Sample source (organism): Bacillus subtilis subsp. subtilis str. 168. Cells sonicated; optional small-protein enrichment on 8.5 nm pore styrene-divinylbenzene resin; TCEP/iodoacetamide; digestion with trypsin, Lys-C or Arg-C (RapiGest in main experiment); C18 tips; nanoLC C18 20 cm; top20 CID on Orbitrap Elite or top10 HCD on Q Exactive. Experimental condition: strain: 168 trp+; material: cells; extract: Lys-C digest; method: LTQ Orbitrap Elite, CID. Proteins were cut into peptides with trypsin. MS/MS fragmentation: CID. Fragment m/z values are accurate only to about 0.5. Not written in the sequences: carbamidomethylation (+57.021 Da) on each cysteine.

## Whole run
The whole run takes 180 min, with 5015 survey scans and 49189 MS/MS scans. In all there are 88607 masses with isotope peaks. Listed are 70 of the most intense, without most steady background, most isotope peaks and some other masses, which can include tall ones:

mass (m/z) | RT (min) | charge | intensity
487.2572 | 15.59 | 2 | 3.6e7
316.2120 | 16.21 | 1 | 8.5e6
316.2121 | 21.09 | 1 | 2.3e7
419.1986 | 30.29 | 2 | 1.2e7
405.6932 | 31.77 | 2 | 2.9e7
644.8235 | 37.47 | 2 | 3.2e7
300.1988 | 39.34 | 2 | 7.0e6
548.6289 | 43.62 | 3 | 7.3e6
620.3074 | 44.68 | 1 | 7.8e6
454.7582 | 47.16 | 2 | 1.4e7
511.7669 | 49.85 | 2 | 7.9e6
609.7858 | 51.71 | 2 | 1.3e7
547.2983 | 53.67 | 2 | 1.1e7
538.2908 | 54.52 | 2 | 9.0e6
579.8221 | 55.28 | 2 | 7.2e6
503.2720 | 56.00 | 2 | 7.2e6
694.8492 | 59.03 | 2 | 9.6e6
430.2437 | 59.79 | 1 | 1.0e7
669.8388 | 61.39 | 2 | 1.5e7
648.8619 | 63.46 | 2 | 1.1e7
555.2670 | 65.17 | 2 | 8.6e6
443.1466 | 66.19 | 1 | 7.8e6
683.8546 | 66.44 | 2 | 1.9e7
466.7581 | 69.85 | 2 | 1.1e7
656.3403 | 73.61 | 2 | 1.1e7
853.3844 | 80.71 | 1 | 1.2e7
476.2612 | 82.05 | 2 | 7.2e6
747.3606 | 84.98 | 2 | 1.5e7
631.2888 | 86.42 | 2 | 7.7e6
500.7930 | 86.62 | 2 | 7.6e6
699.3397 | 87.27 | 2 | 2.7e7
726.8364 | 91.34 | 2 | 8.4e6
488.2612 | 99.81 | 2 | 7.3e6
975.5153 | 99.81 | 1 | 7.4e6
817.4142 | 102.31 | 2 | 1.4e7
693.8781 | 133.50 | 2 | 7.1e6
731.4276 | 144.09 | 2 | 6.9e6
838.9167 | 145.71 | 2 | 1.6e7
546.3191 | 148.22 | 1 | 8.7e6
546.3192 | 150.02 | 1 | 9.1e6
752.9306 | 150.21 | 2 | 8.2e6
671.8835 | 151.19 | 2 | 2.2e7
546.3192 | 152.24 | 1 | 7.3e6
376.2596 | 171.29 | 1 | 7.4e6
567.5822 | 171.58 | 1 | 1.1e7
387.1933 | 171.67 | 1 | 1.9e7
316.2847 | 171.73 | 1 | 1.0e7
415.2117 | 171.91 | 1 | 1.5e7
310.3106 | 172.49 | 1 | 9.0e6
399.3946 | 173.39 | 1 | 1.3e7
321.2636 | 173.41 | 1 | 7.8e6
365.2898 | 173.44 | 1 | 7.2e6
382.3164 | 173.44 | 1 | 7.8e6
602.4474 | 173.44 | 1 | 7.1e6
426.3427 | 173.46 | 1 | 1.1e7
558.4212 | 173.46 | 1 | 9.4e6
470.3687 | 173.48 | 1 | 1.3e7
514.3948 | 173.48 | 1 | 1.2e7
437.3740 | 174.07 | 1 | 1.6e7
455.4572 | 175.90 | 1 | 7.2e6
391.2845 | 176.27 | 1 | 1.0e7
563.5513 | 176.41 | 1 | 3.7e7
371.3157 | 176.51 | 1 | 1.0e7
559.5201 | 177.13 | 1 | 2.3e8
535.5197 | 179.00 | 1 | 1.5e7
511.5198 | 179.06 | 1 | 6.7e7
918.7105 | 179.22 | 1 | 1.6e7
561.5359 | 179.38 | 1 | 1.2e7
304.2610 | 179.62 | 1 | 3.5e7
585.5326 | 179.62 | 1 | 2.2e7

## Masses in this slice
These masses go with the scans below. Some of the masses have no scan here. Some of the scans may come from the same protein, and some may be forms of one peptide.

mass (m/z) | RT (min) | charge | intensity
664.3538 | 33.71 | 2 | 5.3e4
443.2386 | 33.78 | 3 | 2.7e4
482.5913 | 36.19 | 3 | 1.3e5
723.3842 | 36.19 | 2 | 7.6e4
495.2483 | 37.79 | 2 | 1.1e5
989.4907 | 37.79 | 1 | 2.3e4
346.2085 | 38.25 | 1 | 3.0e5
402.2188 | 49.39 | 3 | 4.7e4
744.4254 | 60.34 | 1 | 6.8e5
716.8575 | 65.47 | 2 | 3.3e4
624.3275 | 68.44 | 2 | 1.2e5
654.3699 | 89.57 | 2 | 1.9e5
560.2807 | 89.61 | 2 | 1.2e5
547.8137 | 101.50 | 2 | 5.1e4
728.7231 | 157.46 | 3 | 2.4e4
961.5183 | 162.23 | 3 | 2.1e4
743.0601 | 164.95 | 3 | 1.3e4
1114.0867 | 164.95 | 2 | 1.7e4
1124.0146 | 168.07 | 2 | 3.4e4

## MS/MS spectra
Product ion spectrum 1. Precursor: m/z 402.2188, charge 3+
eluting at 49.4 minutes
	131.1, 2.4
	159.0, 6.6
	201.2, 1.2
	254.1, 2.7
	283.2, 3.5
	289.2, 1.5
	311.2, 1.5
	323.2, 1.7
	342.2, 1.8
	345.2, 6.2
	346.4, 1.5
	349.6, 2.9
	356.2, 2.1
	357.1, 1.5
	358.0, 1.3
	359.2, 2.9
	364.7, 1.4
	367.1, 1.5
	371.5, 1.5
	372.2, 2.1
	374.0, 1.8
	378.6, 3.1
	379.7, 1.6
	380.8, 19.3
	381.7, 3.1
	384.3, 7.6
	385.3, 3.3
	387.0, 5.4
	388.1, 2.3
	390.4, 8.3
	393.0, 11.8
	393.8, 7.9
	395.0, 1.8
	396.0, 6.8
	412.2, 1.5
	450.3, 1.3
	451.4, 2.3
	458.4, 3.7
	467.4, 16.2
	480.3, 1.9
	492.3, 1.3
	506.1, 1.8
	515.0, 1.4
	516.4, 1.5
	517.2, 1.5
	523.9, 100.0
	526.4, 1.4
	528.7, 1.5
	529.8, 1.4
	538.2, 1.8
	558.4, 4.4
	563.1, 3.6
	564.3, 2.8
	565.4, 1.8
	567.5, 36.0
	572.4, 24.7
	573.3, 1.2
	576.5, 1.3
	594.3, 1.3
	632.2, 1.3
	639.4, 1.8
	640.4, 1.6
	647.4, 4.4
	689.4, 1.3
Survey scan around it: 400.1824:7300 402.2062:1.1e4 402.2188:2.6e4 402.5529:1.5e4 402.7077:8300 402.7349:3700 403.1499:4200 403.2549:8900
Proposed sequence: ASLEDLTEAKK
Certainty: 99%
Other contenders: none in contention
Ions assigned:
	131.1, 2.4 a2
	159.0, 6.6 b2
	201.2, 1.2 unknown
	254.1, 2.7 b3-H2O
	283.2, 3.5 unknown
	289.2, 1.5 unknown
	311.2, 1.5 unknown
	323.2, 1.7 unknown
	342.2, 1.8 unknown
	345.2, 6.2 y6++
	346.4, 1.5 unknown
	349.6, 2.9 unknown
	356.2, 2.1 unknown
	357.1, 1.5 unknown
	358.0, 1.3 unknown
	359.2, 2.9 unknown
	364.7, 1.4 unknown
	367.1, 1.5 unknown
	371.5, 1.5 unknown
	372.2, 2.1 unknown
	374.0, 1.8 unknown
	378.6, 3.1 unknown
	379.7, 1.6 unknown
	380.8, 19.3 unknown
	381.7, 3.1 unknown
	384.3, 7.6 unknown
	385.3, 3.3 unknown
	387.0, 5.4 unknown
	388.1, 2.3 unknown
	390.4, 8.3 unknown
	393.0, 11.8 unknown
	393.8, 7.9 unknown
	395.0, 1.8 unknown
	396.0, 6.8 unknown
	412.2, 1.5 unknown
	450.3, 1.3 unknown
	451.4, 2.3 unknown
	458.4, 3.7 unknown
	467.4, 16.2 y8++
	480.3, 1.9 unknown
	492.3, 1.3 unknown
	506.1, 1.8 unknown
	515.0, 1.4 unknown
	516.4, 1.5 unknown
	517.2, 1.5 unknown
	523.9, 100.0 y9++
	526.4, 1.4 unknown
	528.7, 1.5 unknown
	529.8, 1.4 unknown
	538.2, 1.8 unknown
	558.4, 4.4 unknown
	563.1, 3.6 unknown
	564.3, 2.8 unknown
	565.4, 1.8 unknown
	567.5, 36.0 y10++
	572.4, 24.7 unknown
	573.3, 1.2 unknown
	576.5, 1.3 unknown
	594.3, 1.3 unknown
	632.2, 1.3 unknown
	639.4, 1.8 unknown
	640.4, 1.6 unknown
	647.4, 4.4 unknown
	689.4, 1.3 unknown

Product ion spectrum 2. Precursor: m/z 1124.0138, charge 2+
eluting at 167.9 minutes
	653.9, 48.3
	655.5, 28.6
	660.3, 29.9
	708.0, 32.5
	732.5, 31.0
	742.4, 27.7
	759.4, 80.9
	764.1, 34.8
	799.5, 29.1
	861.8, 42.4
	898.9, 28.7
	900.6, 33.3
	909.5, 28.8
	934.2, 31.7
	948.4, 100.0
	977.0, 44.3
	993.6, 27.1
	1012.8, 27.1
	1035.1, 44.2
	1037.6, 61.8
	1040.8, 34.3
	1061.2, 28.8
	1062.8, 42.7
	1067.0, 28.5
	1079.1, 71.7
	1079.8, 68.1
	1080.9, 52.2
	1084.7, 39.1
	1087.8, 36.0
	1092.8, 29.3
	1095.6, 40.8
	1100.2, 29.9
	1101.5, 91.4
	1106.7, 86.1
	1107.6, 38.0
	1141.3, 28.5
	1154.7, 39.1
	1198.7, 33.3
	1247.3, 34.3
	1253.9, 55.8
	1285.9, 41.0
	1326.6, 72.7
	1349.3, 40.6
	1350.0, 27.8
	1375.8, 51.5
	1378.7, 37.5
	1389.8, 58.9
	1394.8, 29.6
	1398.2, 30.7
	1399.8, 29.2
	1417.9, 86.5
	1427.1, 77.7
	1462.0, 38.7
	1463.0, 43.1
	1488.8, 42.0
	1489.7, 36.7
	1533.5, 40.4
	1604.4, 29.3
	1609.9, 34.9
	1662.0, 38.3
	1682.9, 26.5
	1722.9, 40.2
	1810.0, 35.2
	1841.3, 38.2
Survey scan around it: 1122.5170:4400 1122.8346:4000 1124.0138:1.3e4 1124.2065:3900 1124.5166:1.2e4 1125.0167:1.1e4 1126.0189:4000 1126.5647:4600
Proposed sequence: [Carbamyl]-SNDENGVAYFIDQLLSGQYA
Certainty: 40%
Other contenders: none in contention
Ions assigned:
	653.9, 48.3 unknown
	655.5, 28.6 unknown
	660.3, 29.9 b6
	708.0, 32.5 unknown
	732.5, 31.0 unknown
	742.4, 27.7 b7-NH3
	759.4, 80.9 b7
	764.1, 34.8 unknown
	799.5, 29.1 unknown
	861.8, 42.4 unknown
	898.9, 28.7 unknown
	900.6, 33.3 unknown
	909.5, 28.8 unknown
	934.2, 31.7 unknown
	948.4, 100.0 unknown
	977.0, 44.3 unknown
	993.6, 27.1 b9
	1012.8, 27.1 unknown
	1035.1, 44.2 unknown
	1037.6, 61.8 unknown
	1040.8, 34.3 unknown
	1061.2, 28.8 unknown
	1062.8, 42.7 unknown
	1067.0, 28.5 unknown
	1079.1, 71.7 unknown
	1079.8, 68.1 unknown
	1080.9, 52.2 unknown
	1084.7, 39.1 unknown
	1087.8, 36.0 unknown
	1092.8, 29.3 unknown
	1095.6, 40.8 unknown
	1100.2, 29.9 unknown
	1101.5, 91.4 unknown
	1106.7, 86.1 unknown
	1107.6, 38.0 unknown
	1141.3, 28.5 unknown
	1154.7, 39.1 unknown
	1198.7, 33.3 unknown
	1247.3, 34.3 unknown
	1253.9, 55.8 unknown
	1285.9, 41.0 unknown
	1326.6, 72.7 unknown
	1349.3, 40.6 unknown
	1350.0, 27.8 unknown
	1375.8, 51.5 unknown
	1378.7, 37.5 unknown
	1389.8, 58.9 unknown
	1394.8, 29.6 unknown
	1398.2, 30.7 unknown
	1399.8, 29.2 y12-H2O
	1417.9, 86.5 y12
	1427.1, 77.7 unknown
	1462.0, 38.7 unknown
	1463.0, 43.1 unknown
	1488.8, 42.0 y13
	1489.7, 36.7 y13 iso1
	1533.5, 40.4 unknown
	1604.4, 29.3 unknown
	1609.9, 34.9 b14
	1662.0, 38.3 unknown
	1682.9, 26.5 unknown
	1722.9, 40.2 b15
	1810.0, 35.2 b16
	1841.3, 38.2 unknown

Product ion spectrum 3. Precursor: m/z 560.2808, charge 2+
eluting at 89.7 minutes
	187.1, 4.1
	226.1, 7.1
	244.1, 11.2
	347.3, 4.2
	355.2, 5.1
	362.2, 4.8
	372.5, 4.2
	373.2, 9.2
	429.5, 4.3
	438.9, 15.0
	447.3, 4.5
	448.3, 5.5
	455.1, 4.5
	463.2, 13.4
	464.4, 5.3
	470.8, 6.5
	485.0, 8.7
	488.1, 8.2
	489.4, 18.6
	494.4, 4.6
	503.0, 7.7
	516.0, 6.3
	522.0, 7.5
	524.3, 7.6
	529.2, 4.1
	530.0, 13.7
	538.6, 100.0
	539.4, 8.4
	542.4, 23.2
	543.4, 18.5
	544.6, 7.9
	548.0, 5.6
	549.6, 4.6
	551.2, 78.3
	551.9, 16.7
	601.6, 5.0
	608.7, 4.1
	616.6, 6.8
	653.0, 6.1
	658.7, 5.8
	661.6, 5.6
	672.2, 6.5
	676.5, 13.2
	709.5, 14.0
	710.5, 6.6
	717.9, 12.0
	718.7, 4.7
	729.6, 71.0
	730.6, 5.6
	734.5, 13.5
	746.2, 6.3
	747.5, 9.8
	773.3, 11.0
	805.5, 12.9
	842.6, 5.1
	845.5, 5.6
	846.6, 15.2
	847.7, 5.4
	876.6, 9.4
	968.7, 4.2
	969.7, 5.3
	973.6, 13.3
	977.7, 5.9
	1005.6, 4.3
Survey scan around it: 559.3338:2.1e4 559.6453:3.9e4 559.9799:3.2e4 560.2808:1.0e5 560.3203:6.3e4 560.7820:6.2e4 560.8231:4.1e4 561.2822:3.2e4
Proposed sequence: [Carbamyl]-ASLEDLTEAK
Certainty: 85%
Other contenders: none in contention
Ions assigned:
	187.1, 4.1 unknown
	226.1, 7.1 unknown
	244.1, 11.2 unknown
	347.3, 4.2 y3
	355.2, 5.1 unknown
	362.2, 4.8 unknown
	372.5, 4.2 unknown
	373.2, 9.2 unknown
	429.5, 4.3 unknown
	438.9, 15.0 unknown
	447.3, 4.5 unknown
	448.3, 5.5 y4
	455.1, 4.5 unknown
	463.2, 13.4 unknown
	464.4, 5.3 unknown
	470.8, 6.5 unknown
	485.0, 8.7 unknown
	488.1, 8.2 unknown
	489.4, 18.6 unknown
	494.4, 4.6 unknown
	503.0, 7.7 unknown
	516.0, 6.3 unknown
	522.0, 7.5 unknown
	524.3, 7.6 unknown
	529.2, 4.1 unknown
	530.0, 13.7 unknown
	538.6, 100.0 unknown
	539.4, 8.4 unknown
	542.4, 23.2 unknown
	543.4, 18.5 unknown
	544.6, 7.9 unknown
	548.0, 5.6 unknown
	549.6, 4.6 unknown
	551.2, 78.3 precursor-H2O++
	551.9, 16.7 unknown
	601.6, 5.0 unknown
	608.7, 4.1 unknown
	616.6, 6.8 unknown
	653.0, 6.1 unknown
	658.7, 5.8 unknown
	661.6, 5.6 unknown
	672.2, 6.5 unknown
	676.5, 13.2 y6
	709.5, 14.0 unknown
	710.5, 6.6 unknown
	717.9, 12.0 unknown
	718.7, 4.7 unknown
	729.6, 71.0 unknown
	730.6, 5.6 unknown
	734.5, 13.5 unknown
	746.2, 6.3 unknown
	747.5, 9.8 unknown
	773.3, 11.0 b7
	805.5, 12.9 y7
	842.6, 5.1 unknown
	845.5, 5.6 unknown
	846.6, 15.2 unknown
	847.7, 5.4 unknown
	876.6, 9.4 unknown
	968.7, 4.2 unknown
	969.7, 5.3 unknown
	973.6, 13.3 b9
	977.7, 5.9 unknown
	1005.6, 4.3 y9

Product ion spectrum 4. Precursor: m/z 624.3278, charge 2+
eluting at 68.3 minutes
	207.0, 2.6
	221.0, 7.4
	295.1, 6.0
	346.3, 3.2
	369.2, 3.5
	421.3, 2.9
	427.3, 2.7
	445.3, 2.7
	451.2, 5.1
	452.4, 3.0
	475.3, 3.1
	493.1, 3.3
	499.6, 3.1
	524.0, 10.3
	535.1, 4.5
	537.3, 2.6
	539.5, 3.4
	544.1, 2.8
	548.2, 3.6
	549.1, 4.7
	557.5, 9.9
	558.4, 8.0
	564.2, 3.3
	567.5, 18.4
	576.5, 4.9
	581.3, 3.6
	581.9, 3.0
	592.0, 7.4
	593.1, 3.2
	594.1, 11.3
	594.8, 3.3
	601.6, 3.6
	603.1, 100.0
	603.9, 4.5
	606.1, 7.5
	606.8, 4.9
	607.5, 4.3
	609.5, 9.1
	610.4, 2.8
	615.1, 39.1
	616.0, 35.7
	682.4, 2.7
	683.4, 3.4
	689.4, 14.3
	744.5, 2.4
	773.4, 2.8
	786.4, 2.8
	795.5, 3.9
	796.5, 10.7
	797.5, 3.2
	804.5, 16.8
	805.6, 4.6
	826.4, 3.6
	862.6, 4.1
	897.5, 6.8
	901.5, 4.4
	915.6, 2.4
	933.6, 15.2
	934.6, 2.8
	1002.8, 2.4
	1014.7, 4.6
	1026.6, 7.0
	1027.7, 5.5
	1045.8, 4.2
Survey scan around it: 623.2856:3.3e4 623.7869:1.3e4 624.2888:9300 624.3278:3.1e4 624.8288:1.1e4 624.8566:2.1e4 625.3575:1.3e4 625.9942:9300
Compared with scan 3, the neutral mass is about 128.09 Da heavier. Shared peaks include that scan's b7. Moved by the same mass: scan 3's y3 to 475.3 (y4 here), y4 to 576.5 (y5 here), y6 to 804.5 (y7 here), y7 to 933.6 (y8 here).
Proposed sequence: [Carbamyl]-ASLEDLTEAKK
Certainty: 85%
Other contenders: none in contention
Ions assigned:
	207.0, 2.6 unknown
	221.0, 7.4 unknown
	295.1, 6.0 unknown
	346.3, 3.2 y3
	369.2, 3.5 unknown
	421.3, 2.9 unknown
	427.3, 2.7 unknown
	445.3, 2.7 unknown
	451.2, 5.1 unknown
	452.4, 3.0 unknown
	475.3, 3.1 y4
	493.1, 3.3 unknown
	499.6, 3.1 unknown
	524.0, 10.3 y9++
	535.1, 4.5 unknown
	537.3, 2.6 unknown
	539.5, 3.4 unknown
	544.1, 2.8 unknown
	548.2, 3.6 unknown
	549.1, 4.7 unknown
	557.5, 9.9 unknown
	558.4, 8.0 unknown
	564.2, 3.3 unknown
	567.5, 18.4 y10++
	576.5, 4.9 y5
	581.3, 3.6 unknown
	581.9, 3.0 unknown
	592.0, 7.4 unknown
	593.1, 3.2 unknown
	594.1, 11.3 unknown
	594.8, 3.3 unknown
	601.6, 3.6 unknown
	603.1, 100.0 unknown
	603.9, 4.5 unknown
	606.1, 7.5 unknown
	606.8, 4.9 unknown
	607.5, 4.3 unknown
	609.5, 9.1 unknown
	610.4, 2.8 unknown
	615.1, 39.1 precursor-H2O++
	616.0, 35.7 unknown
	682.4, 2.7 unknown
	683.4, 3.4 unknown
	689.4, 14.3 y6
	744.5, 2.4 unknown
	773.4, 2.8 b7
	786.4, 2.8 y7-H2O
	795.5, 3.9 unknown
	796.5, 10.7 unknown
	797.5, 3.2 unknown
	804.5, 16.8 y7
	805.6, 4.6 y7 iso1
	826.4, 3.6 unknown
	862.6, 4.1 unknown
	897.5, 6.8 unknown
	901.5, 4.4 unknown
	915.6, 2.4 y8-H2O
	933.6, 15.2 y8
	934.6, 2.8 y8 iso1
	1002.8, 2.4 unknown
	1014.7, 4.6 unknown
	1026.6, 7.0 unknown
	1027.7, 5.5 unknown
	1045.8, 4.2 unknown

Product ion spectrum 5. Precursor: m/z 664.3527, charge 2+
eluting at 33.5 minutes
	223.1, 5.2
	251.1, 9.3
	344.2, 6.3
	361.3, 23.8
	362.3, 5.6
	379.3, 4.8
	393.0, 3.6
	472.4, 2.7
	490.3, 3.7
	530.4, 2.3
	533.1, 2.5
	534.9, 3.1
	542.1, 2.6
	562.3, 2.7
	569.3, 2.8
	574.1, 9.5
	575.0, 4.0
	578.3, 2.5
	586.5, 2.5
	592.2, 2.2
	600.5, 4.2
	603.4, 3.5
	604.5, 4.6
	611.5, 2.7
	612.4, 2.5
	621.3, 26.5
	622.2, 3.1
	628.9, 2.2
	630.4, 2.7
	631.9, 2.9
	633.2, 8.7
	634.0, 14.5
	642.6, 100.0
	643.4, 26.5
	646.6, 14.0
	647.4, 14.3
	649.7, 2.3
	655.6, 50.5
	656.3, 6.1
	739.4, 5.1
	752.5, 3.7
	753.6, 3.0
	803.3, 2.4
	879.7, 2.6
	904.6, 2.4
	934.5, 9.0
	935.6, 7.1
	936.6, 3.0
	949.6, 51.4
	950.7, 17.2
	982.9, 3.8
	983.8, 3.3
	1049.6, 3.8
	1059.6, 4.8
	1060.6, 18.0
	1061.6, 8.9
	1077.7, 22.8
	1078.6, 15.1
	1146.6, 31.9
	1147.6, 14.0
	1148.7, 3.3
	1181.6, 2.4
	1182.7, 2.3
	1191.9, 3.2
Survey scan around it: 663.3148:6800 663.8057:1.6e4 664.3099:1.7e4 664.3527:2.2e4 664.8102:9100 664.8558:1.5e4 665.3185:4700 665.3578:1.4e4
Proposed sequence: HLQPIYTEAQK
Certainty: 99%
Other contenders: none in contention
Ions assigned:
	223.1, 5.2 a2
	251.1, 9.3 b2
	344.2, 6.3 unknown
	361.3, 23.8 b3-H2O
	362.3, 5.6 unknown
	379.3, 4.8 b3
	393.0, 3.6 unknown
	472.4, 2.7 unknown
	490.3, 3.7 unknown
	530.4, 2.3 unknown
	533.1, 2.5 unknown
	534.9, 3.1 unknown
	542.1, 2.6 unknown
	562.3, 2.7 unknown
	569.3, 2.8 unknown
	574.1, 9.5 unknown
	575.0, 4.0 unknown
	578.3, 2.5 unknown
	586.5, 2.5 unknown
	592.2, 2.2 unknown
	600.5, 4.2 unknown
	603.4, 3.5 unknown
	604.5, 4.6 unknown
	611.5, 2.7 unknown
	612.4, 2.5 unknown
	621.3, 26.5 unknown
	622.2, 3.1 unknown
	628.9, 2.2 unknown
	630.4, 2.7 unknown
	631.9, 2.9 unknown
	633.2, 8.7 unknown
	634.0, 14.5 unknown
	642.6, 100.0 unknown
	643.4, 26.5 unknown
	646.6, 14.0 unknown
	647.4, 14.3 unknown
	649.7, 2.3 unknown
	655.6, 50.5 precursor-H2O++
	656.3, 6.1 unknown
	739.4, 5.1 y6
	752.5, 3.7 b6
	753.6, 3.0 unknown
	803.3, 2.4 unknown
	879.7, 2.6 unknown
	904.6, 2.4 unknown
	934.5, 9.0 unknown
	935.6, 7.1 unknown
	936.6, 3.0 unknown
	949.6, 51.4 y8
	950.7, 17.2 y8 iso1
	982.9, 3.8 unknown
	983.8, 3.3 unknown
	1049.6, 3.8 unknown
	1059.6, 4.8 y9-H2O
	1060.6, 18.0 y9-NH3
	1061.6, 8.9 y9-NH3 iso1
	1077.7, 22.8 y9
	1078.6, 15.1 y9 iso1
	1146.6, 31.9 unknown
	1147.6, 14.0 unknown
	1148.7, 3.3 unknown
	1181.6, 2.4 b10
	1182.7, 2.3 unknown
	1191.9, 3.2 unknown

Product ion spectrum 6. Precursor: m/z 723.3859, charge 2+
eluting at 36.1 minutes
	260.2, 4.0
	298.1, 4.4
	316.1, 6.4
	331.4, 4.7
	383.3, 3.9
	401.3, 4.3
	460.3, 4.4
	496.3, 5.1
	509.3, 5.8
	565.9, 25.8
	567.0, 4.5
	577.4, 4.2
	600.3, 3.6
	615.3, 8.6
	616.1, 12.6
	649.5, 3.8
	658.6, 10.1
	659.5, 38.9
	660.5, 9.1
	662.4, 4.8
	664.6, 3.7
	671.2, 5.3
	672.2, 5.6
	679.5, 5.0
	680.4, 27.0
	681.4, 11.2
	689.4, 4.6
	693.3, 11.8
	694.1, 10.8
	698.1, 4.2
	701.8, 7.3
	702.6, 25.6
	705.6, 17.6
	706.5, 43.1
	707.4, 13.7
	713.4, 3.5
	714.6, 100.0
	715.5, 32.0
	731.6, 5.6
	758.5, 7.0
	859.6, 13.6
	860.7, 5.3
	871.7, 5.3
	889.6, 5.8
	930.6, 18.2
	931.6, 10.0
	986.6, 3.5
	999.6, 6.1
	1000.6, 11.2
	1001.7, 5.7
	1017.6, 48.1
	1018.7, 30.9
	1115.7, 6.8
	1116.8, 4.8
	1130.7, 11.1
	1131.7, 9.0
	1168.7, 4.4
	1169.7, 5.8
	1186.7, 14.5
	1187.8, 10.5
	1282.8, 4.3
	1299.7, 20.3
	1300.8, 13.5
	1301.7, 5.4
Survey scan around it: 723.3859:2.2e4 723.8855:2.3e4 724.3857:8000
Proposed sequence: ESVISAENREAIK
Certainty: 99%
Other contenders: none in contention
Ions assigned:
	260.2, 4.0 y2
	298.1, 4.4 unknown
	316.1, 6.4 b3
	331.4, 4.7 y3
	383.3, 3.9 unknown
	401.3, 4.3 a4
	460.3, 4.4 y4
	496.3, 5.1 unknown
	509.3, 5.8 y9++
	565.9, 25.8 y10++
	567.0, 4.5 unknown
	577.4, 4.2 unknown
	600.3, 3.6 unknown
	615.3, 8.6 y11++
	616.1, 12.6 unknown
	649.5, 3.8 unknown
	658.6, 10.1 unknown
	659.5, 38.9 unknown
	660.5, 9.1 unknown
	662.4, 4.8 unknown
	664.6, 3.7 unknown
	671.2, 5.3 unknown
	672.2, 5.6 unknown
	679.5, 5.0 unknown
	680.4, 27.0 unknown
	681.4, 11.2 unknown
	689.4, 4.6 unknown
	693.3, 11.8 unknown
	694.1, 10.8 unknown
	698.1, 4.2 unknown
	701.8, 7.3 unknown
	702.6, 25.6 unknown
	705.6, 17.6 unknown
	706.5, 43.1 unknown
	707.4, 13.7 unknown
	713.4, 3.5 y6-NH3
	714.6, 100.0 precursor-H2O++
	715.5, 32.0 unknown
	731.6, 5.6 unknown
	758.5, 7.0 unknown
	859.6, 13.6 y7
	860.7, 5.3 y7 iso1
	871.7, 5.3 unknown
	889.6, 5.8 unknown
	930.6, 18.2 y8
	931.6, 10.0 y8 iso1
	986.6, 3.5 b9
	999.6, 6.1 y9-H2O
	1000.6, 11.2 y9-NH3
	1001.7, 5.7 y9-NH3 iso1
	1017.6, 48.1 y9
	1018.7, 30.9 y9 iso1
	1115.7, 6.8 b10
	1116.8, 4.8 b10 iso1
	1130.7, 11.1 y10
	1131.7, 9.0 y10 iso1
	1168.7, 4.4 b11-H2O
	1169.7, 5.8 b11-NH3
	1186.7, 14.5 b11
	1187.8, 10.5 b11 iso1
	1282.8, 4.3 b12-NH3
	1299.7, 20.3 b12
	1300.8, 13.5 b12 iso1
	1301.7, 5.4 unknown

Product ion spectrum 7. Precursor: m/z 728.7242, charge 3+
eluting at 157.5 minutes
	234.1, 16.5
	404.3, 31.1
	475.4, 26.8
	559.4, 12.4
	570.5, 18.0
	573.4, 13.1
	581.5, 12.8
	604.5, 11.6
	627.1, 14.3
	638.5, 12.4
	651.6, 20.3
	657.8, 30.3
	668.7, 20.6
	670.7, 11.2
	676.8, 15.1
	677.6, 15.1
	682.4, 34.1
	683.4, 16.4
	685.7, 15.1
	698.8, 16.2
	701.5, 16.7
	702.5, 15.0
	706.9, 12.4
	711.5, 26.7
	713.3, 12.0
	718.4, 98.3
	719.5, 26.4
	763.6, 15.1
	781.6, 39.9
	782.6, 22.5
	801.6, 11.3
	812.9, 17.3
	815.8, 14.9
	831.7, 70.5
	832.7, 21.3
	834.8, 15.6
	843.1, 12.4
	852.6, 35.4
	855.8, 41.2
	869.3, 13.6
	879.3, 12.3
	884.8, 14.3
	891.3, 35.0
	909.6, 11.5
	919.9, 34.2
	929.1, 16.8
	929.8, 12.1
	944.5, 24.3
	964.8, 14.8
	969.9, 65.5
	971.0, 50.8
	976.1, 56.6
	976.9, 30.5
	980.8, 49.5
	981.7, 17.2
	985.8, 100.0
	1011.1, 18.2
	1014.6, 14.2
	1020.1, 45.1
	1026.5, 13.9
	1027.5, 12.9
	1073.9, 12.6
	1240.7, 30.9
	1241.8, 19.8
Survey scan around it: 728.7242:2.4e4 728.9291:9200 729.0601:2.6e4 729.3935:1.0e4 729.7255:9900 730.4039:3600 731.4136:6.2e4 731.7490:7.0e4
Proposed sequence: LTPEQIVAGAMELLNEAGISK
Certainty: 99%
Other contenders: none in contention
Ions assigned:
	234.1, 16.5 y2
	404.3, 31.1 y4
	475.4, 26.8 y5
	559.4, 12.4 unknown
	570.5, 18.0 unknown
	573.4, 13.1 unknown
	581.5, 12.8 unknown
	604.5, 11.6 y6
	627.1, 14.3 unknown
	638.5, 12.4 y12++
	651.6, 20.3 unknown
	657.8, 30.3 unknown
	668.7, 20.6 b13-H2O++
	670.7, 11.2 unknown
	676.8, 15.1 unknown
	677.6, 15.1 b13++
	682.4, 34.1 b6
	683.4, 16.4 b6 iso1
	685.7, 15.1 unknown
	698.8, 16.2 unknown
	701.5, 16.7 y7-NH3
	702.5, 15.0 unknown
	706.9, 12.4 unknown
	711.5, 26.7 unknown
	713.3, 12.0 unknown
	718.4, 98.3 y7
	719.5, 26.4 y7 iso1
	763.6, 15.1 unknown
	781.6, 39.9 b7
	782.6, 22.5 b7 iso1
	801.6, 11.3 unknown
	812.9, 17.3 unknown
	815.8, 14.9 unknown
	831.7, 70.5 y8
	832.7, 21.3 y8 iso1
	834.8, 15.6 unknown
	843.1, 12.4 unknown
	852.6, 35.4 b8
	855.8, 41.2 b16++
	869.3, 13.6 unknown
	879.3, 12.3 unknown
	884.8, 14.3 unknown
	891.3, 35.0 b17++
	909.6, 11.5 b9
	919.9, 34.2 b18++
	929.1, 16.8 unknown
	929.8, 12.1 unknown
	944.5, 24.3 y9
	964.8, 14.8 unknown
	969.9, 65.5 unknown
	971.0, 50.8 unknown
	976.1, 56.6 b19++
	976.9, 30.5 unknown
	980.8, 49.5 b10
	981.7, 17.2 b10 iso1
	985.8, 100.0 y19++
	1011.1, 18.2 unknown
	1014.6, 14.2 unknown
	1020.1, 45.1 unknown
	1026.5, 13.9 unknown
	1027.5, 12.9 unknown
	1073.9, 12.6 y10
	1240.7, 30.9 b12
	1241.8, 19.8 b12 iso1

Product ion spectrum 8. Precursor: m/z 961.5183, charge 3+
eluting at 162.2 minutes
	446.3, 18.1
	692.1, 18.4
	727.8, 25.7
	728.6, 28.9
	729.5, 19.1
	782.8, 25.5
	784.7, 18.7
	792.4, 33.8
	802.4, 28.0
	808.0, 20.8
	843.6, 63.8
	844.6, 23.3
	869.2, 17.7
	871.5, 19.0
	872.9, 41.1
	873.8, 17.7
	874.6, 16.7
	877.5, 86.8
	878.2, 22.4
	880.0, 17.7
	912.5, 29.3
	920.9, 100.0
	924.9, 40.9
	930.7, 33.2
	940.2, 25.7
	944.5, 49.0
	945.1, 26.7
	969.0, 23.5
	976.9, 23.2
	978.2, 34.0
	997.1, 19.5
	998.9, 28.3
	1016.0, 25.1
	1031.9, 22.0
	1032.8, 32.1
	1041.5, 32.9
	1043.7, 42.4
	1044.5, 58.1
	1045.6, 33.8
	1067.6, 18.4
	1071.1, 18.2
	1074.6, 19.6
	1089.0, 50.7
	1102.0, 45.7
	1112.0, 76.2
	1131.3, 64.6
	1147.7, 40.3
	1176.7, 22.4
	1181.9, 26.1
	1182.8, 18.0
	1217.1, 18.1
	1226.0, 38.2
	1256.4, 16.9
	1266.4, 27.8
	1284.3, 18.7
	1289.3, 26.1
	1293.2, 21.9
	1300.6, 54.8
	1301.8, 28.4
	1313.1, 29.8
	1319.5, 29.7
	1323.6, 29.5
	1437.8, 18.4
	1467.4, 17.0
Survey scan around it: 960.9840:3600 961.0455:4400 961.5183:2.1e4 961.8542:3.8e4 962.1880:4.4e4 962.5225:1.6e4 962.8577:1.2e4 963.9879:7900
Proposed sequence: [Carbamyl]-AALFDQLAGISGIPILLDTSDPEEIIK
Certainty: 40%
Other contenders: none in contention
Ions assigned:
	446.3, 18.1 b4
	692.1, 18.4 unknown
	727.8, 25.7 unknown
	728.6, 28.9 y6
	729.5, 19.1 unknown
	782.8, 25.5 unknown
	784.7, 18.7 unknown
	792.4, 33.8 y14++
	802.4, 28.0 b7
	808.0, 20.8 unknown
	843.6, 63.8 y7
	844.6, 23.3 y7 iso1
	869.2, 17.7 b17++
	871.5, 19.0 unknown
	872.9, 41.1 unknown
	873.8, 17.7 unknown
	874.6, 16.7 unknown
	877.5, 86.8 unknown
	878.2, 22.4 unknown
	880.0, 17.7 unknown
	912.5, 29.3 b9-H2O or y8-H2O
	920.9, 100.0 y17++
	924.9, 40.9 unknown
	930.7, 33.2 y8 or b9
	940.2, 25.7 unknown
	944.5, 49.0 unknown
	945.1, 26.7 unknown
	969.0, 23.5 unknown
	976.9, 23.2 unknown
	978.2, 34.0 unknown
	997.1, 19.5 unknown
	998.9, 28.3 unknown
	1016.0, 25.1 unknown
	1031.9, 22.0 unknown
	1032.8, 32.1 unknown
	1041.5, 32.9 y20++
	1043.7, 42.4 b10
	1044.5, 58.1 unknown
	1045.6, 33.8 unknown
	1067.6, 18.4 unknown
	1071.1, 18.2 unknown
	1074.6, 19.6 unknown
	1089.0, 50.7 unknown
	1102.0, 45.7 unknown
	1112.0, 76.2 unknown
	1131.3, 64.6 unknown
	1147.7, 40.3 unknown
	1176.7, 22.4 unknown
	1181.9, 26.1 unknown
	1182.8, 18.0 unknown
	1217.1, 18.1 unknown
	1226.0, 38.2 unknown
	1256.4, 16.9 unknown
	1266.4, 27.8 unknown
	1284.3, 18.7 unknown
	1289.3, 26.1 unknown
	1293.2, 21.9 unknown
	1300.6, 54.8 b13
	1301.8, 28.4 unknown
	1313.1, 29.8 unknown
	1319.5, 29.7 unknown
	1323.6, 29.5 unknown
	1437.8, 18.4 unknown
	1467.4, 17.0 unknown

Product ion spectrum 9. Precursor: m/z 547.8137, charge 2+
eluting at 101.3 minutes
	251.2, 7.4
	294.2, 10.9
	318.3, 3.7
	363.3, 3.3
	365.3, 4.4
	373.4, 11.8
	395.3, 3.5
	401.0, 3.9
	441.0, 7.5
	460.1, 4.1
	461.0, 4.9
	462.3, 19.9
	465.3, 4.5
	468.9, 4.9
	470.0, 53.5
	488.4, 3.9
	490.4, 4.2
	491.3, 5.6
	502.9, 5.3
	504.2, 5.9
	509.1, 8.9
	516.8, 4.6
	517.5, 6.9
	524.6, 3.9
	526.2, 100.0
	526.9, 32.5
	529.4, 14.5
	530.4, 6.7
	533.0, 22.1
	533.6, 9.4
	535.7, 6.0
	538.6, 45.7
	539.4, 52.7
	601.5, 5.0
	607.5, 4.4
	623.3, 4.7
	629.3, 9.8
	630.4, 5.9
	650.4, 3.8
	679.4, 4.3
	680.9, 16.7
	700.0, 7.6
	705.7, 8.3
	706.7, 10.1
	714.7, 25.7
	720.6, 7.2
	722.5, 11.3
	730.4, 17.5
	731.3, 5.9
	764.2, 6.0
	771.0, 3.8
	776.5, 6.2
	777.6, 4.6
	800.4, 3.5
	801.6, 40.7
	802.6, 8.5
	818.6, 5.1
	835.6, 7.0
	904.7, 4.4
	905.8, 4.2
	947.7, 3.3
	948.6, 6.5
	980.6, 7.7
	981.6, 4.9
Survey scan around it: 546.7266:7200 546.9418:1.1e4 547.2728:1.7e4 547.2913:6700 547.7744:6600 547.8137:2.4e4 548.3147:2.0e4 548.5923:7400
Proposed sequence: no confident match

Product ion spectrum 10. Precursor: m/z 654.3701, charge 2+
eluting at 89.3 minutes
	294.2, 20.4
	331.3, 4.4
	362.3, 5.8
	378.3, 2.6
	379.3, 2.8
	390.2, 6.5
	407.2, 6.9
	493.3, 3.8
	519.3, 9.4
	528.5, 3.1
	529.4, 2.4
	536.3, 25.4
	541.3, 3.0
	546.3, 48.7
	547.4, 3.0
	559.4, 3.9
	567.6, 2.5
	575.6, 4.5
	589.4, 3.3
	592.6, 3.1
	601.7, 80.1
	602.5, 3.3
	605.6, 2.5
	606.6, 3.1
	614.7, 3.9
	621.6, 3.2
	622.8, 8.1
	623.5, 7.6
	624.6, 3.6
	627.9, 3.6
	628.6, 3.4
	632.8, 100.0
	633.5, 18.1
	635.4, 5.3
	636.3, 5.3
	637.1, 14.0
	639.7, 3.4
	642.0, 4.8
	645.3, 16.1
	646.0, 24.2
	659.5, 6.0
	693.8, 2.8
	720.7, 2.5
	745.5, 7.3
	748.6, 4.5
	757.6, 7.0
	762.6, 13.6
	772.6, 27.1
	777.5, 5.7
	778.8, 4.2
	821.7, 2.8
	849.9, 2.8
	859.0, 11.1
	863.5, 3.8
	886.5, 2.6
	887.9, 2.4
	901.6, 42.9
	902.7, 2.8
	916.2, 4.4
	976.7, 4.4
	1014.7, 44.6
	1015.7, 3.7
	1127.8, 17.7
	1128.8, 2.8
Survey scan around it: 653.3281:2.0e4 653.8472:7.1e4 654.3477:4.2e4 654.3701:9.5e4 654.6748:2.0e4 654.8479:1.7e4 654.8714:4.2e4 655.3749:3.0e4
Proposed sequence: [Carbamyl]-HIIEILPASSGK
Certainty: 85%
Other contenders: none in contention
Ions assigned:
	294.2, 20.4 b2
	331.3, 4.4 unknown
	362.3, 5.8 unknown
	378.3, 2.6 y4
	379.3, 2.8 a3
	390.2, 6.5 unknown
	407.2, 6.9 b3
	493.3, 3.8 unknown
	519.3, 9.4 unknown
	528.5, 3.1 unknown
	529.4, 2.4 unknown
	536.3, 25.4 b4
	541.3, 3.0 unknown
	546.3, 48.7 y6
	547.4, 3.0 y6 iso1
	559.4, 3.9 unknown
	567.6, 2.5 unknown
	575.6, 4.5 unknown
	589.4, 3.3 unknown
	592.6, 3.1 unknown
	601.7, 80.1 unknown
	602.5, 3.3 unknown
	605.6, 2.5 unknown
	606.6, 3.1 unknown
	614.7, 3.9 unknown
	621.6, 3.2 unknown
	622.8, 8.1 unknown
	623.5, 7.6 unknown
	624.6, 3.6 unknown
	627.9, 3.6 unknown
	628.6, 3.4 unknown
	632.8, 100.0 unknown
	633.5, 18.1 unknown
	635.4, 5.3 unknown
	636.3, 5.3 unknown
	637.1, 14.0 unknown
	639.7, 3.4 unknown
	642.0, 4.8 unknown
	645.3, 16.1 precursor-H2O++
	646.0, 24.2 unknown
	659.5, 6.0 y7
	693.8, 2.8 unknown
	720.7, 2.5 unknown
	745.5, 7.3 unknown
	748.6, 4.5 unknown
	757.6, 7.0 unknown
	762.6, 13.6 b6
	772.6, 27.1 y8
	777.5, 5.7 unknown
	778.8, 4.2 unknown
	821.7, 2.8 unknown
	849.9, 2.8 unknown
	859.0, 11.1 unknown
	863.5, 3.8 unknown
	886.5, 2.6 unknown
	887.9, 2.4 unknown
	901.6, 42.9 y9
	902.7, 2.8 y9 iso1
	916.2, 4.4 unknown
	976.7, 4.4 unknown
	1014.7, 44.6 y10
	1015.7, 3.7 y10 iso1
	1127.8, 17.7 y11
	1128.8, 2.8 y11 iso1

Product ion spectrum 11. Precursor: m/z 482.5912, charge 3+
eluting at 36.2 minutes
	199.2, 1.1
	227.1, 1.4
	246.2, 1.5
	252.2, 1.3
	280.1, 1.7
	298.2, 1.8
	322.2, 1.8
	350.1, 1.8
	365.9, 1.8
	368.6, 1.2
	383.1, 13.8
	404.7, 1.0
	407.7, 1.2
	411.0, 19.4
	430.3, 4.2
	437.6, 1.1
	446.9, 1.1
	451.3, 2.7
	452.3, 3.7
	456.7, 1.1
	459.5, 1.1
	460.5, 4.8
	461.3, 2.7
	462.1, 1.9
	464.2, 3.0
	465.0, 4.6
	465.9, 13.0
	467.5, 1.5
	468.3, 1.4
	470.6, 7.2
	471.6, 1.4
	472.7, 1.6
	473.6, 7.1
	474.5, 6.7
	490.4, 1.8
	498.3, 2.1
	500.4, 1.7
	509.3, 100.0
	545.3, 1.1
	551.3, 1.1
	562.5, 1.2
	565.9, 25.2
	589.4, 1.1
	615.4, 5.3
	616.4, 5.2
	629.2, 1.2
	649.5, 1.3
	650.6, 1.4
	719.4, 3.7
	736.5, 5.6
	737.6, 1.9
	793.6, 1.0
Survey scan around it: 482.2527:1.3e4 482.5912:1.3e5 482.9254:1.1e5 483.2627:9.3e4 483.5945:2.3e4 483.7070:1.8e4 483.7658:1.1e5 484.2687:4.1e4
The same neutral mass as scan 6, at another charge and at about the same time. The peaks in common include that scan's y9++, y10++ and y11++.
Proposed sequence: ESVISAENREAIK
Certainty: 99%
Other contenders: none in contention
Ions assigned:
	199.2, 1.1 unknown
	227.1, 1.4 unknown
	246.2, 1.5 unknown
	252.2, 1.3 unknown
	280.1, 1.7 unknown
	298.2, 1.8 unknown
	322.2, 1.8 unknown
	350.1, 1.8 unknown
	365.9, 1.8 unknown
	368.6, 1.2 unknown
	383.1, 13.8 unknown
	404.7, 1.0 unknown
	407.7, 1.2 unknown
	411.0, 19.4 y11+++ or b4-H2O
	430.3, 4.2 y7++
	437.6, 1.1 unknown
	446.9, 1.1 unknown
	451.3, 2.7 unknown
	452.3, 3.7 unknown
	456.7, 1.1 unknown
	459.5, 1.1 unknown
	460.5, 4.8 unknown
	461.3, 2.7 unknown
	462.1, 1.9 unknown
	464.2, 3.0 unknown
	465.0, 4.6 unknown
	465.9, 13.0 y8++
	467.5, 1.5 unknown
	468.3, 1.4 unknown
	470.6, 7.2 unknown
	471.6, 1.4 unknown
	472.7, 1.6 unknown
	473.6, 7.1 unknown
	474.5, 6.7 unknown
	490.4, 1.8 unknown
	498.3, 2.1 b5-H2O
	500.4, 1.7 unknown
	509.3, 100.0 y9++
	545.3, 1.1 unknown
	551.3, 1.1 unknown
	562.5, 1.2 unknown
	565.9, 25.2 y10++
	589.4, 1.1 unknown
	615.4, 5.3 y11++
	616.4, 5.2 unknown
	629.2, 1.2 unknown
	649.5, 1.3 unknown
	650.6, 1.4 unknown
	719.4, 3.7 unknown
	736.5, 5.6 unknown
	737.6, 1.9 unknown
	793.6, 1.0 unknown

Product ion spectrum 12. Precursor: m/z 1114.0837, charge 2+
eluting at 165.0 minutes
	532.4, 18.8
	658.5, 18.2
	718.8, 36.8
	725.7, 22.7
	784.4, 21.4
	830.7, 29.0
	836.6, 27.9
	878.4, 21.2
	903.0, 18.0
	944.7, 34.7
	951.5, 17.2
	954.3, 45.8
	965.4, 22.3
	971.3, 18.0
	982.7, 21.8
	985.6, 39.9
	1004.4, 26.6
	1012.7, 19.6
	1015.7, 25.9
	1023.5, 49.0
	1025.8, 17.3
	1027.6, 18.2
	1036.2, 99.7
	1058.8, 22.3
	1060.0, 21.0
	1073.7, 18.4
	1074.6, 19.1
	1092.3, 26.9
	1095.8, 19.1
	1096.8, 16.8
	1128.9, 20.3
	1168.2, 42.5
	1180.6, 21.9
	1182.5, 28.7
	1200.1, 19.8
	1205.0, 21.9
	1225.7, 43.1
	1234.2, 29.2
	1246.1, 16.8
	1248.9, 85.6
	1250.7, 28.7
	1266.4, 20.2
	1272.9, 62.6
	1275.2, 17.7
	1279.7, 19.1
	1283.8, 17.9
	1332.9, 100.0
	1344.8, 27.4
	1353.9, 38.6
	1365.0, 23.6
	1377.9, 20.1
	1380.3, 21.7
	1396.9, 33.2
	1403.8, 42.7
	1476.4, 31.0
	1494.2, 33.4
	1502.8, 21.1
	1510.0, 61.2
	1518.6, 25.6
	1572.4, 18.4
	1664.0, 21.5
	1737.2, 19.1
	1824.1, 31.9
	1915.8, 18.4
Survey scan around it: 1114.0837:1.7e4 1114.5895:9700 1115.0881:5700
Relative to scan 7, this peptide measures about 43.00 Da heavier. The peaks in common include scan 7's y9, y10 and y19++. Shifted by that mass: that scan's b6 to 725.7, b12 to 1283.8.
Proposed sequence: [Carbamyl]-LTPEQIVAGAMELLNEAGISK
Certainty: 90%
Other contenders: none in contention
Ions assigned:
	532.4, 18.8 unknown
	658.5, 18.2 unknown
	718.8, 36.8 unknown
	725.7, 22.7 b6
	784.4, 21.4 unknown
	830.7, 29.0 unknown
	836.6, 27.9 unknown
	878.4, 21.2 unknown
	903.0, 18.0 unknown
	944.7, 34.7 y9
	951.5, 17.2 unknown
	954.3, 45.8 unknown
	965.4, 22.3 unknown
	971.3, 18.0 unknown
	982.7, 21.8 unknown
	985.6, 39.9 y19++
	1004.4, 26.6 unknown
	1012.7, 19.6 unknown
	1015.7, 25.9 unknown
	1023.5, 49.0 unknown
	1025.8, 17.3 unknown
	1027.6, 18.2 unknown
	1036.2, 99.7 y20++
	1058.8, 22.3 unknown
	1060.0, 21.0 unknown
	1073.7, 18.4 y10
	1074.6, 19.1 unknown
	1092.3, 26.9 unknown
	1095.8, 19.1 unknown
	1096.8, 16.8 unknown
	1128.9, 20.3 unknown
	1168.2, 42.5 unknown
	1180.6, 21.9 unknown
	1182.5, 28.7 unknown
	1200.1, 19.8 unknown
	1205.0, 21.9 unknown
	1225.7, 43.1 unknown
	1234.2, 29.2 unknown
	1246.1, 16.8 unknown
	1248.9, 85.6 unknown
	1250.7, 28.7 unknown
	1266.4, 20.2 unknown
	1272.9, 62.6 unknown
	1275.2, 17.7 unknown
	1279.7, 19.1 unknown
	1283.8, 17.9 b12
	1332.9, 100.0 y13
	1344.8, 27.4 unknown
	1353.9, 38.6 unknown
	1365.0, 23.6 unknown
	1377.9, 20.1 unknown
	1380.3, 21.7 unknown
	1396.9, 33.2 b13
	1403.8, 42.7 y14
	1476.4, 31.0 unknown
	1494.2, 33.4 unknown
	1502.8, 21.1 y15
	1510.0, 61.2 b14
	1518.6, 25.6 unknown
	1572.4, 18.4 unknown
	1664.0, 21.5 unknown
	1737.2, 19.1 unknown
	1824.1, 31.9 b17
	1915.8, 18.4 unknown

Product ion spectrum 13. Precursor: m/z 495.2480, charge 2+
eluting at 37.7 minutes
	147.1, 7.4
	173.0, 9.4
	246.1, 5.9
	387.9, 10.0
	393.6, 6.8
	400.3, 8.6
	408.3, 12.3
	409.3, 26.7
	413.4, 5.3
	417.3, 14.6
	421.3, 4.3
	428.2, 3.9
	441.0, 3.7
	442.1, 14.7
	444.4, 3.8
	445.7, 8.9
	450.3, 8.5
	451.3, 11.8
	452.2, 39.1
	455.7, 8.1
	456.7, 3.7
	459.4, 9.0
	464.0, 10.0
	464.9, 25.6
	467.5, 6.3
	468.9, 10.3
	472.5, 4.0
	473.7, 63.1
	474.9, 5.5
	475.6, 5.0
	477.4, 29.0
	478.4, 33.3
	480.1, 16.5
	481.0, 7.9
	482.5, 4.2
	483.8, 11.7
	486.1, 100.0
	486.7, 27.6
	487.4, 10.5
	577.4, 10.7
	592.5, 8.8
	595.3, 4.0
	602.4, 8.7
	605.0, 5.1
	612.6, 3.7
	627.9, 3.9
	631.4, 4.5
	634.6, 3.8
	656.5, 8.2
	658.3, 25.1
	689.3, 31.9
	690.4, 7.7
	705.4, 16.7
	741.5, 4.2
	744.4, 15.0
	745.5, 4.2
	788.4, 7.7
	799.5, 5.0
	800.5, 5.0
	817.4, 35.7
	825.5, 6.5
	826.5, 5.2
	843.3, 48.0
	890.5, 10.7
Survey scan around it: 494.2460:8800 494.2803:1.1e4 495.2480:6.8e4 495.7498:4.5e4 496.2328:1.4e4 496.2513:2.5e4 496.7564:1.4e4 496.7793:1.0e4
Proposed sequence: [Carbamyl]-EQSDQLVK
Certainty: 85%
Other contenders: none in contention
Ions assigned:
	147.1, 7.4 y1
	173.0, 9.4 b1
	246.1, 5.9 y2
	387.9, 10.0 b3
	393.6, 6.8 unknown
	400.3, 8.6 unknown
	408.3, 12.3 unknown
	409.3, 26.7 y7++
	413.4, 5.3 unknown
	417.3, 14.6 unknown
	421.3, 4.3 unknown
	428.2, 3.9 unknown
	441.0, 3.7 unknown
	442.1, 14.7 unknown
	444.4, 3.8 unknown
	445.7, 8.9 unknown
	450.3, 8.5 unknown
	451.3, 11.8 unknown
	452.2, 39.1 unknown
	455.7, 8.1 unknown
	456.7, 3.7 unknown
	459.4, 9.0 unknown
	464.0, 10.0 unknown
	464.9, 25.6 unknown
	467.5, 6.3 unknown
	468.9, 10.3 unknown
	472.5, 4.0 unknown
	473.7, 63.1 unknown
	474.9, 5.5 unknown
	475.6, 5.0 unknown
	477.4, 29.0 unknown
	478.4, 33.3 unknown
	480.1, 16.5 unknown
	481.0, 7.9 unknown
	482.5, 4.2 unknown
	483.8, 11.7 unknown
	486.1, 100.0 precursor-H2O++
	486.7, 27.6 unknown
	487.4, 10.5 unknown
	577.4, 10.7 unknown
	592.5, 8.8 unknown
	595.3, 4.0 unknown
	602.4, 8.7 y5
	605.0, 5.1 unknown
	612.6, 3.7 unknown
	627.9, 3.9 unknown
	631.4, 4.5 b5
	634.6, 3.8 unknown
	656.5, 8.2 unknown
	658.3, 25.1 unknown
	689.3, 31.9 y6
	690.4, 7.7 y6 iso1
	705.4, 16.7 unknown
	741.5, 4.2 unknown
	744.4, 15.0 b6
	745.5, 4.2 b6 iso1
	788.4, 7.7 unknown
	799.5, 5.0 y7-H2O
	800.5, 5.0 unknown
	817.4, 35.7 y7
	825.5, 6.5 b7-H2O
	826.5, 5.2 unknown
	843.3, 48.0 b7
	890.5, 10.7 unknown

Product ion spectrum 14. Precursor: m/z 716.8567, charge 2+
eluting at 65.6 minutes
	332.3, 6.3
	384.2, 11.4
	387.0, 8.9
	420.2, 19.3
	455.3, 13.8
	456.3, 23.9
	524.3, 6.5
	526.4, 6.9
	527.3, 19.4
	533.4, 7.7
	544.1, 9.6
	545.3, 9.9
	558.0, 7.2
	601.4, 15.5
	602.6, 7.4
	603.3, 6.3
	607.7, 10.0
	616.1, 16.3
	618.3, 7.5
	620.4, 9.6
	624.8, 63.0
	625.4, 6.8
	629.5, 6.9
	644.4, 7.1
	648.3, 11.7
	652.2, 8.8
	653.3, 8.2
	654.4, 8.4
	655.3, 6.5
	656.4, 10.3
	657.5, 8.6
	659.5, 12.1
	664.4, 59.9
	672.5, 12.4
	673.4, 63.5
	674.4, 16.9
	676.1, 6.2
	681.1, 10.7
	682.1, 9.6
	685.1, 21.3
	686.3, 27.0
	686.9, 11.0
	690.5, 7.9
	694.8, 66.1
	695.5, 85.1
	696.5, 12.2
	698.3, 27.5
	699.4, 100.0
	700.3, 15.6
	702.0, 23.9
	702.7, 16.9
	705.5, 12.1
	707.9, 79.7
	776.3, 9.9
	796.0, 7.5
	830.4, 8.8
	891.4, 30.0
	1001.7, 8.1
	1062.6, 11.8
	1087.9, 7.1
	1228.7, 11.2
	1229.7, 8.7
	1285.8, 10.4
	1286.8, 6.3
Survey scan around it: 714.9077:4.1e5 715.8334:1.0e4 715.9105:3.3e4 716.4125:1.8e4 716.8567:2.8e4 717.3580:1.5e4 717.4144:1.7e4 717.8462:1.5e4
Proposed sequence: AIWK[Carbamyl]DQDISGEK
Certainty: 60%
Other contenders: [Carbamyl]-AIWKDQDISGEK (prob. 30%)
The peaks do not settle the modification site.
Ions assigned (best match):
	332.3, 6.3 unknown
	384.2, 11.4 unknown
	387.0, 8.9 unknown
	420.2, 19.3 y4
	455.3, 13.8 unknown
	456.3, 23.9 unknown
	524.3, 6.5 b4-H2O
	526.4, 6.9 unknown
	527.3, 19.4 unknown
	533.4, 7.7 y5
	544.1, 9.6 unknown
	545.3, 9.9 unknown
	558.0, 7.2 unknown
	601.4, 15.5 unknown
	602.6, 7.4 unknown
	603.3, 6.3 unknown
	607.7, 10.0 unknown
	616.1, 16.3 unknown
	618.3, 7.5 unknown
	620.4, 9.6 unknown
	624.8, 63.0 y10++
	625.4, 6.8 unknown
	629.5, 6.9 a5
	644.4, 7.1 unknown
	648.3, 11.7 y6
	652.2, 8.8 unknown
	653.3, 8.2 unknown
	654.4, 8.4 unknown
	655.3, 6.5 unknown
	656.4, 10.3 unknown
	657.5, 8.6 unknown
	659.5, 12.1 unknown
	664.4, 59.9 unknown
	672.5, 12.4 unknown
	673.4, 63.5 unknown
	674.4, 16.9 unknown
	676.1, 6.2 unknown
	681.1, 10.7 unknown
	682.1, 9.6 unknown
	685.1, 21.3 unknown
	686.3, 27.0 unknown
	686.9, 11.0 unknown
	690.5, 7.9 unknown
	694.8, 66.1 unknown
	695.5, 85.1 unknown
	696.5, 12.2 unknown
	698.3, 27.5 unknown
	699.4, 100.0 unknown
	700.3, 15.6 unknown
	702.0, 23.9 unknown
	702.7, 16.9 unknown
	705.5, 12.1 unknown
	707.9, 79.7 precursor-H2O++
	776.3, 9.9 y7
	796.0, 7.5 unknown
	830.4, 8.8 unknown
	891.4, 30.0 y8
	1001.7, 8.1 unknown
	1062.6, 11.8 y9
	1087.9, 7.1 unknown
	1228.7, 11.2 unknown
	1229.7, 8.7 unknown
	1285.8, 10.4 unknown
	1286.8, 6.3 unknown

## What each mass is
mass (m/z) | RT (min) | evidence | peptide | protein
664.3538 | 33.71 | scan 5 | HLQPIYTEAQK | efeM
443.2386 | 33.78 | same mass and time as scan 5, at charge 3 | HLQPIYTEAQK | efeM
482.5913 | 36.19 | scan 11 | ESVISAENREAIK | ywtE
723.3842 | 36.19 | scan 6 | ESVISAENREAIK | ywtE
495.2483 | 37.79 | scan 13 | [Carbamyl]-EQSDQLVK | efeM
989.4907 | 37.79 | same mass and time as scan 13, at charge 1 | [Carbamyl]-EQSDQLVK | efeM
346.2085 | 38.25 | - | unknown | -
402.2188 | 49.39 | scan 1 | ASLEDLTEAKK | efeM
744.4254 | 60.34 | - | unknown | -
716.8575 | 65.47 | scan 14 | AIWK[Carbamyl]DQDISGEK (site uncertain) | efeM
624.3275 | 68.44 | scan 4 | [Carbamyl]-ASLEDLTEAKK | efeM
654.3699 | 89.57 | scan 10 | [Carbamyl]-HIIEILPASSGK | ywtE
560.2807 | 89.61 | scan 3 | [Carbamyl]-ASLEDLTEAK | efeM
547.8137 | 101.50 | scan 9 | unknown | -
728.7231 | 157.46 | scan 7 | LTPEQIVAGAMELLNEAGISK | efeM
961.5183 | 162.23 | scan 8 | [Carbamyl]-AALFDQLAGISGIPILLDTSDPEEIIK (only a guess) | mleA, if the peptide is right
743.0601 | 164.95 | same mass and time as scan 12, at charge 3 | [Carbamyl]-LTPEQIVAGAMELLNEAGISK | efeM
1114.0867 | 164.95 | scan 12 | [Carbamyl]-LTPEQIVAGAMELLNEAGISK | efeM
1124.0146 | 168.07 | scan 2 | [Carbamyl]-SNDENGVAYFIDQLLSGQYA (only a guess) | ywtE, if the peptide is right

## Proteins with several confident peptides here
- Scans 1, 3, 4, 5, 7, 12, 13 and 14: 6 peptides of Iron uptake system component EfeM (efeM, P39596). These scans cover residues 101-111, 128-138, 160-167, 234-245 and 267-287 of its 385 residues.
- Scans 6, 10 and 11: 2 peptides of 5-amino-6-(5-phospho-D-ribitylamino)uracil phosphatase YwtE (ywtE, P96741). These scans cover residues 16-28 and 199-210 of its 286 residues. Scan 2 may belong here too.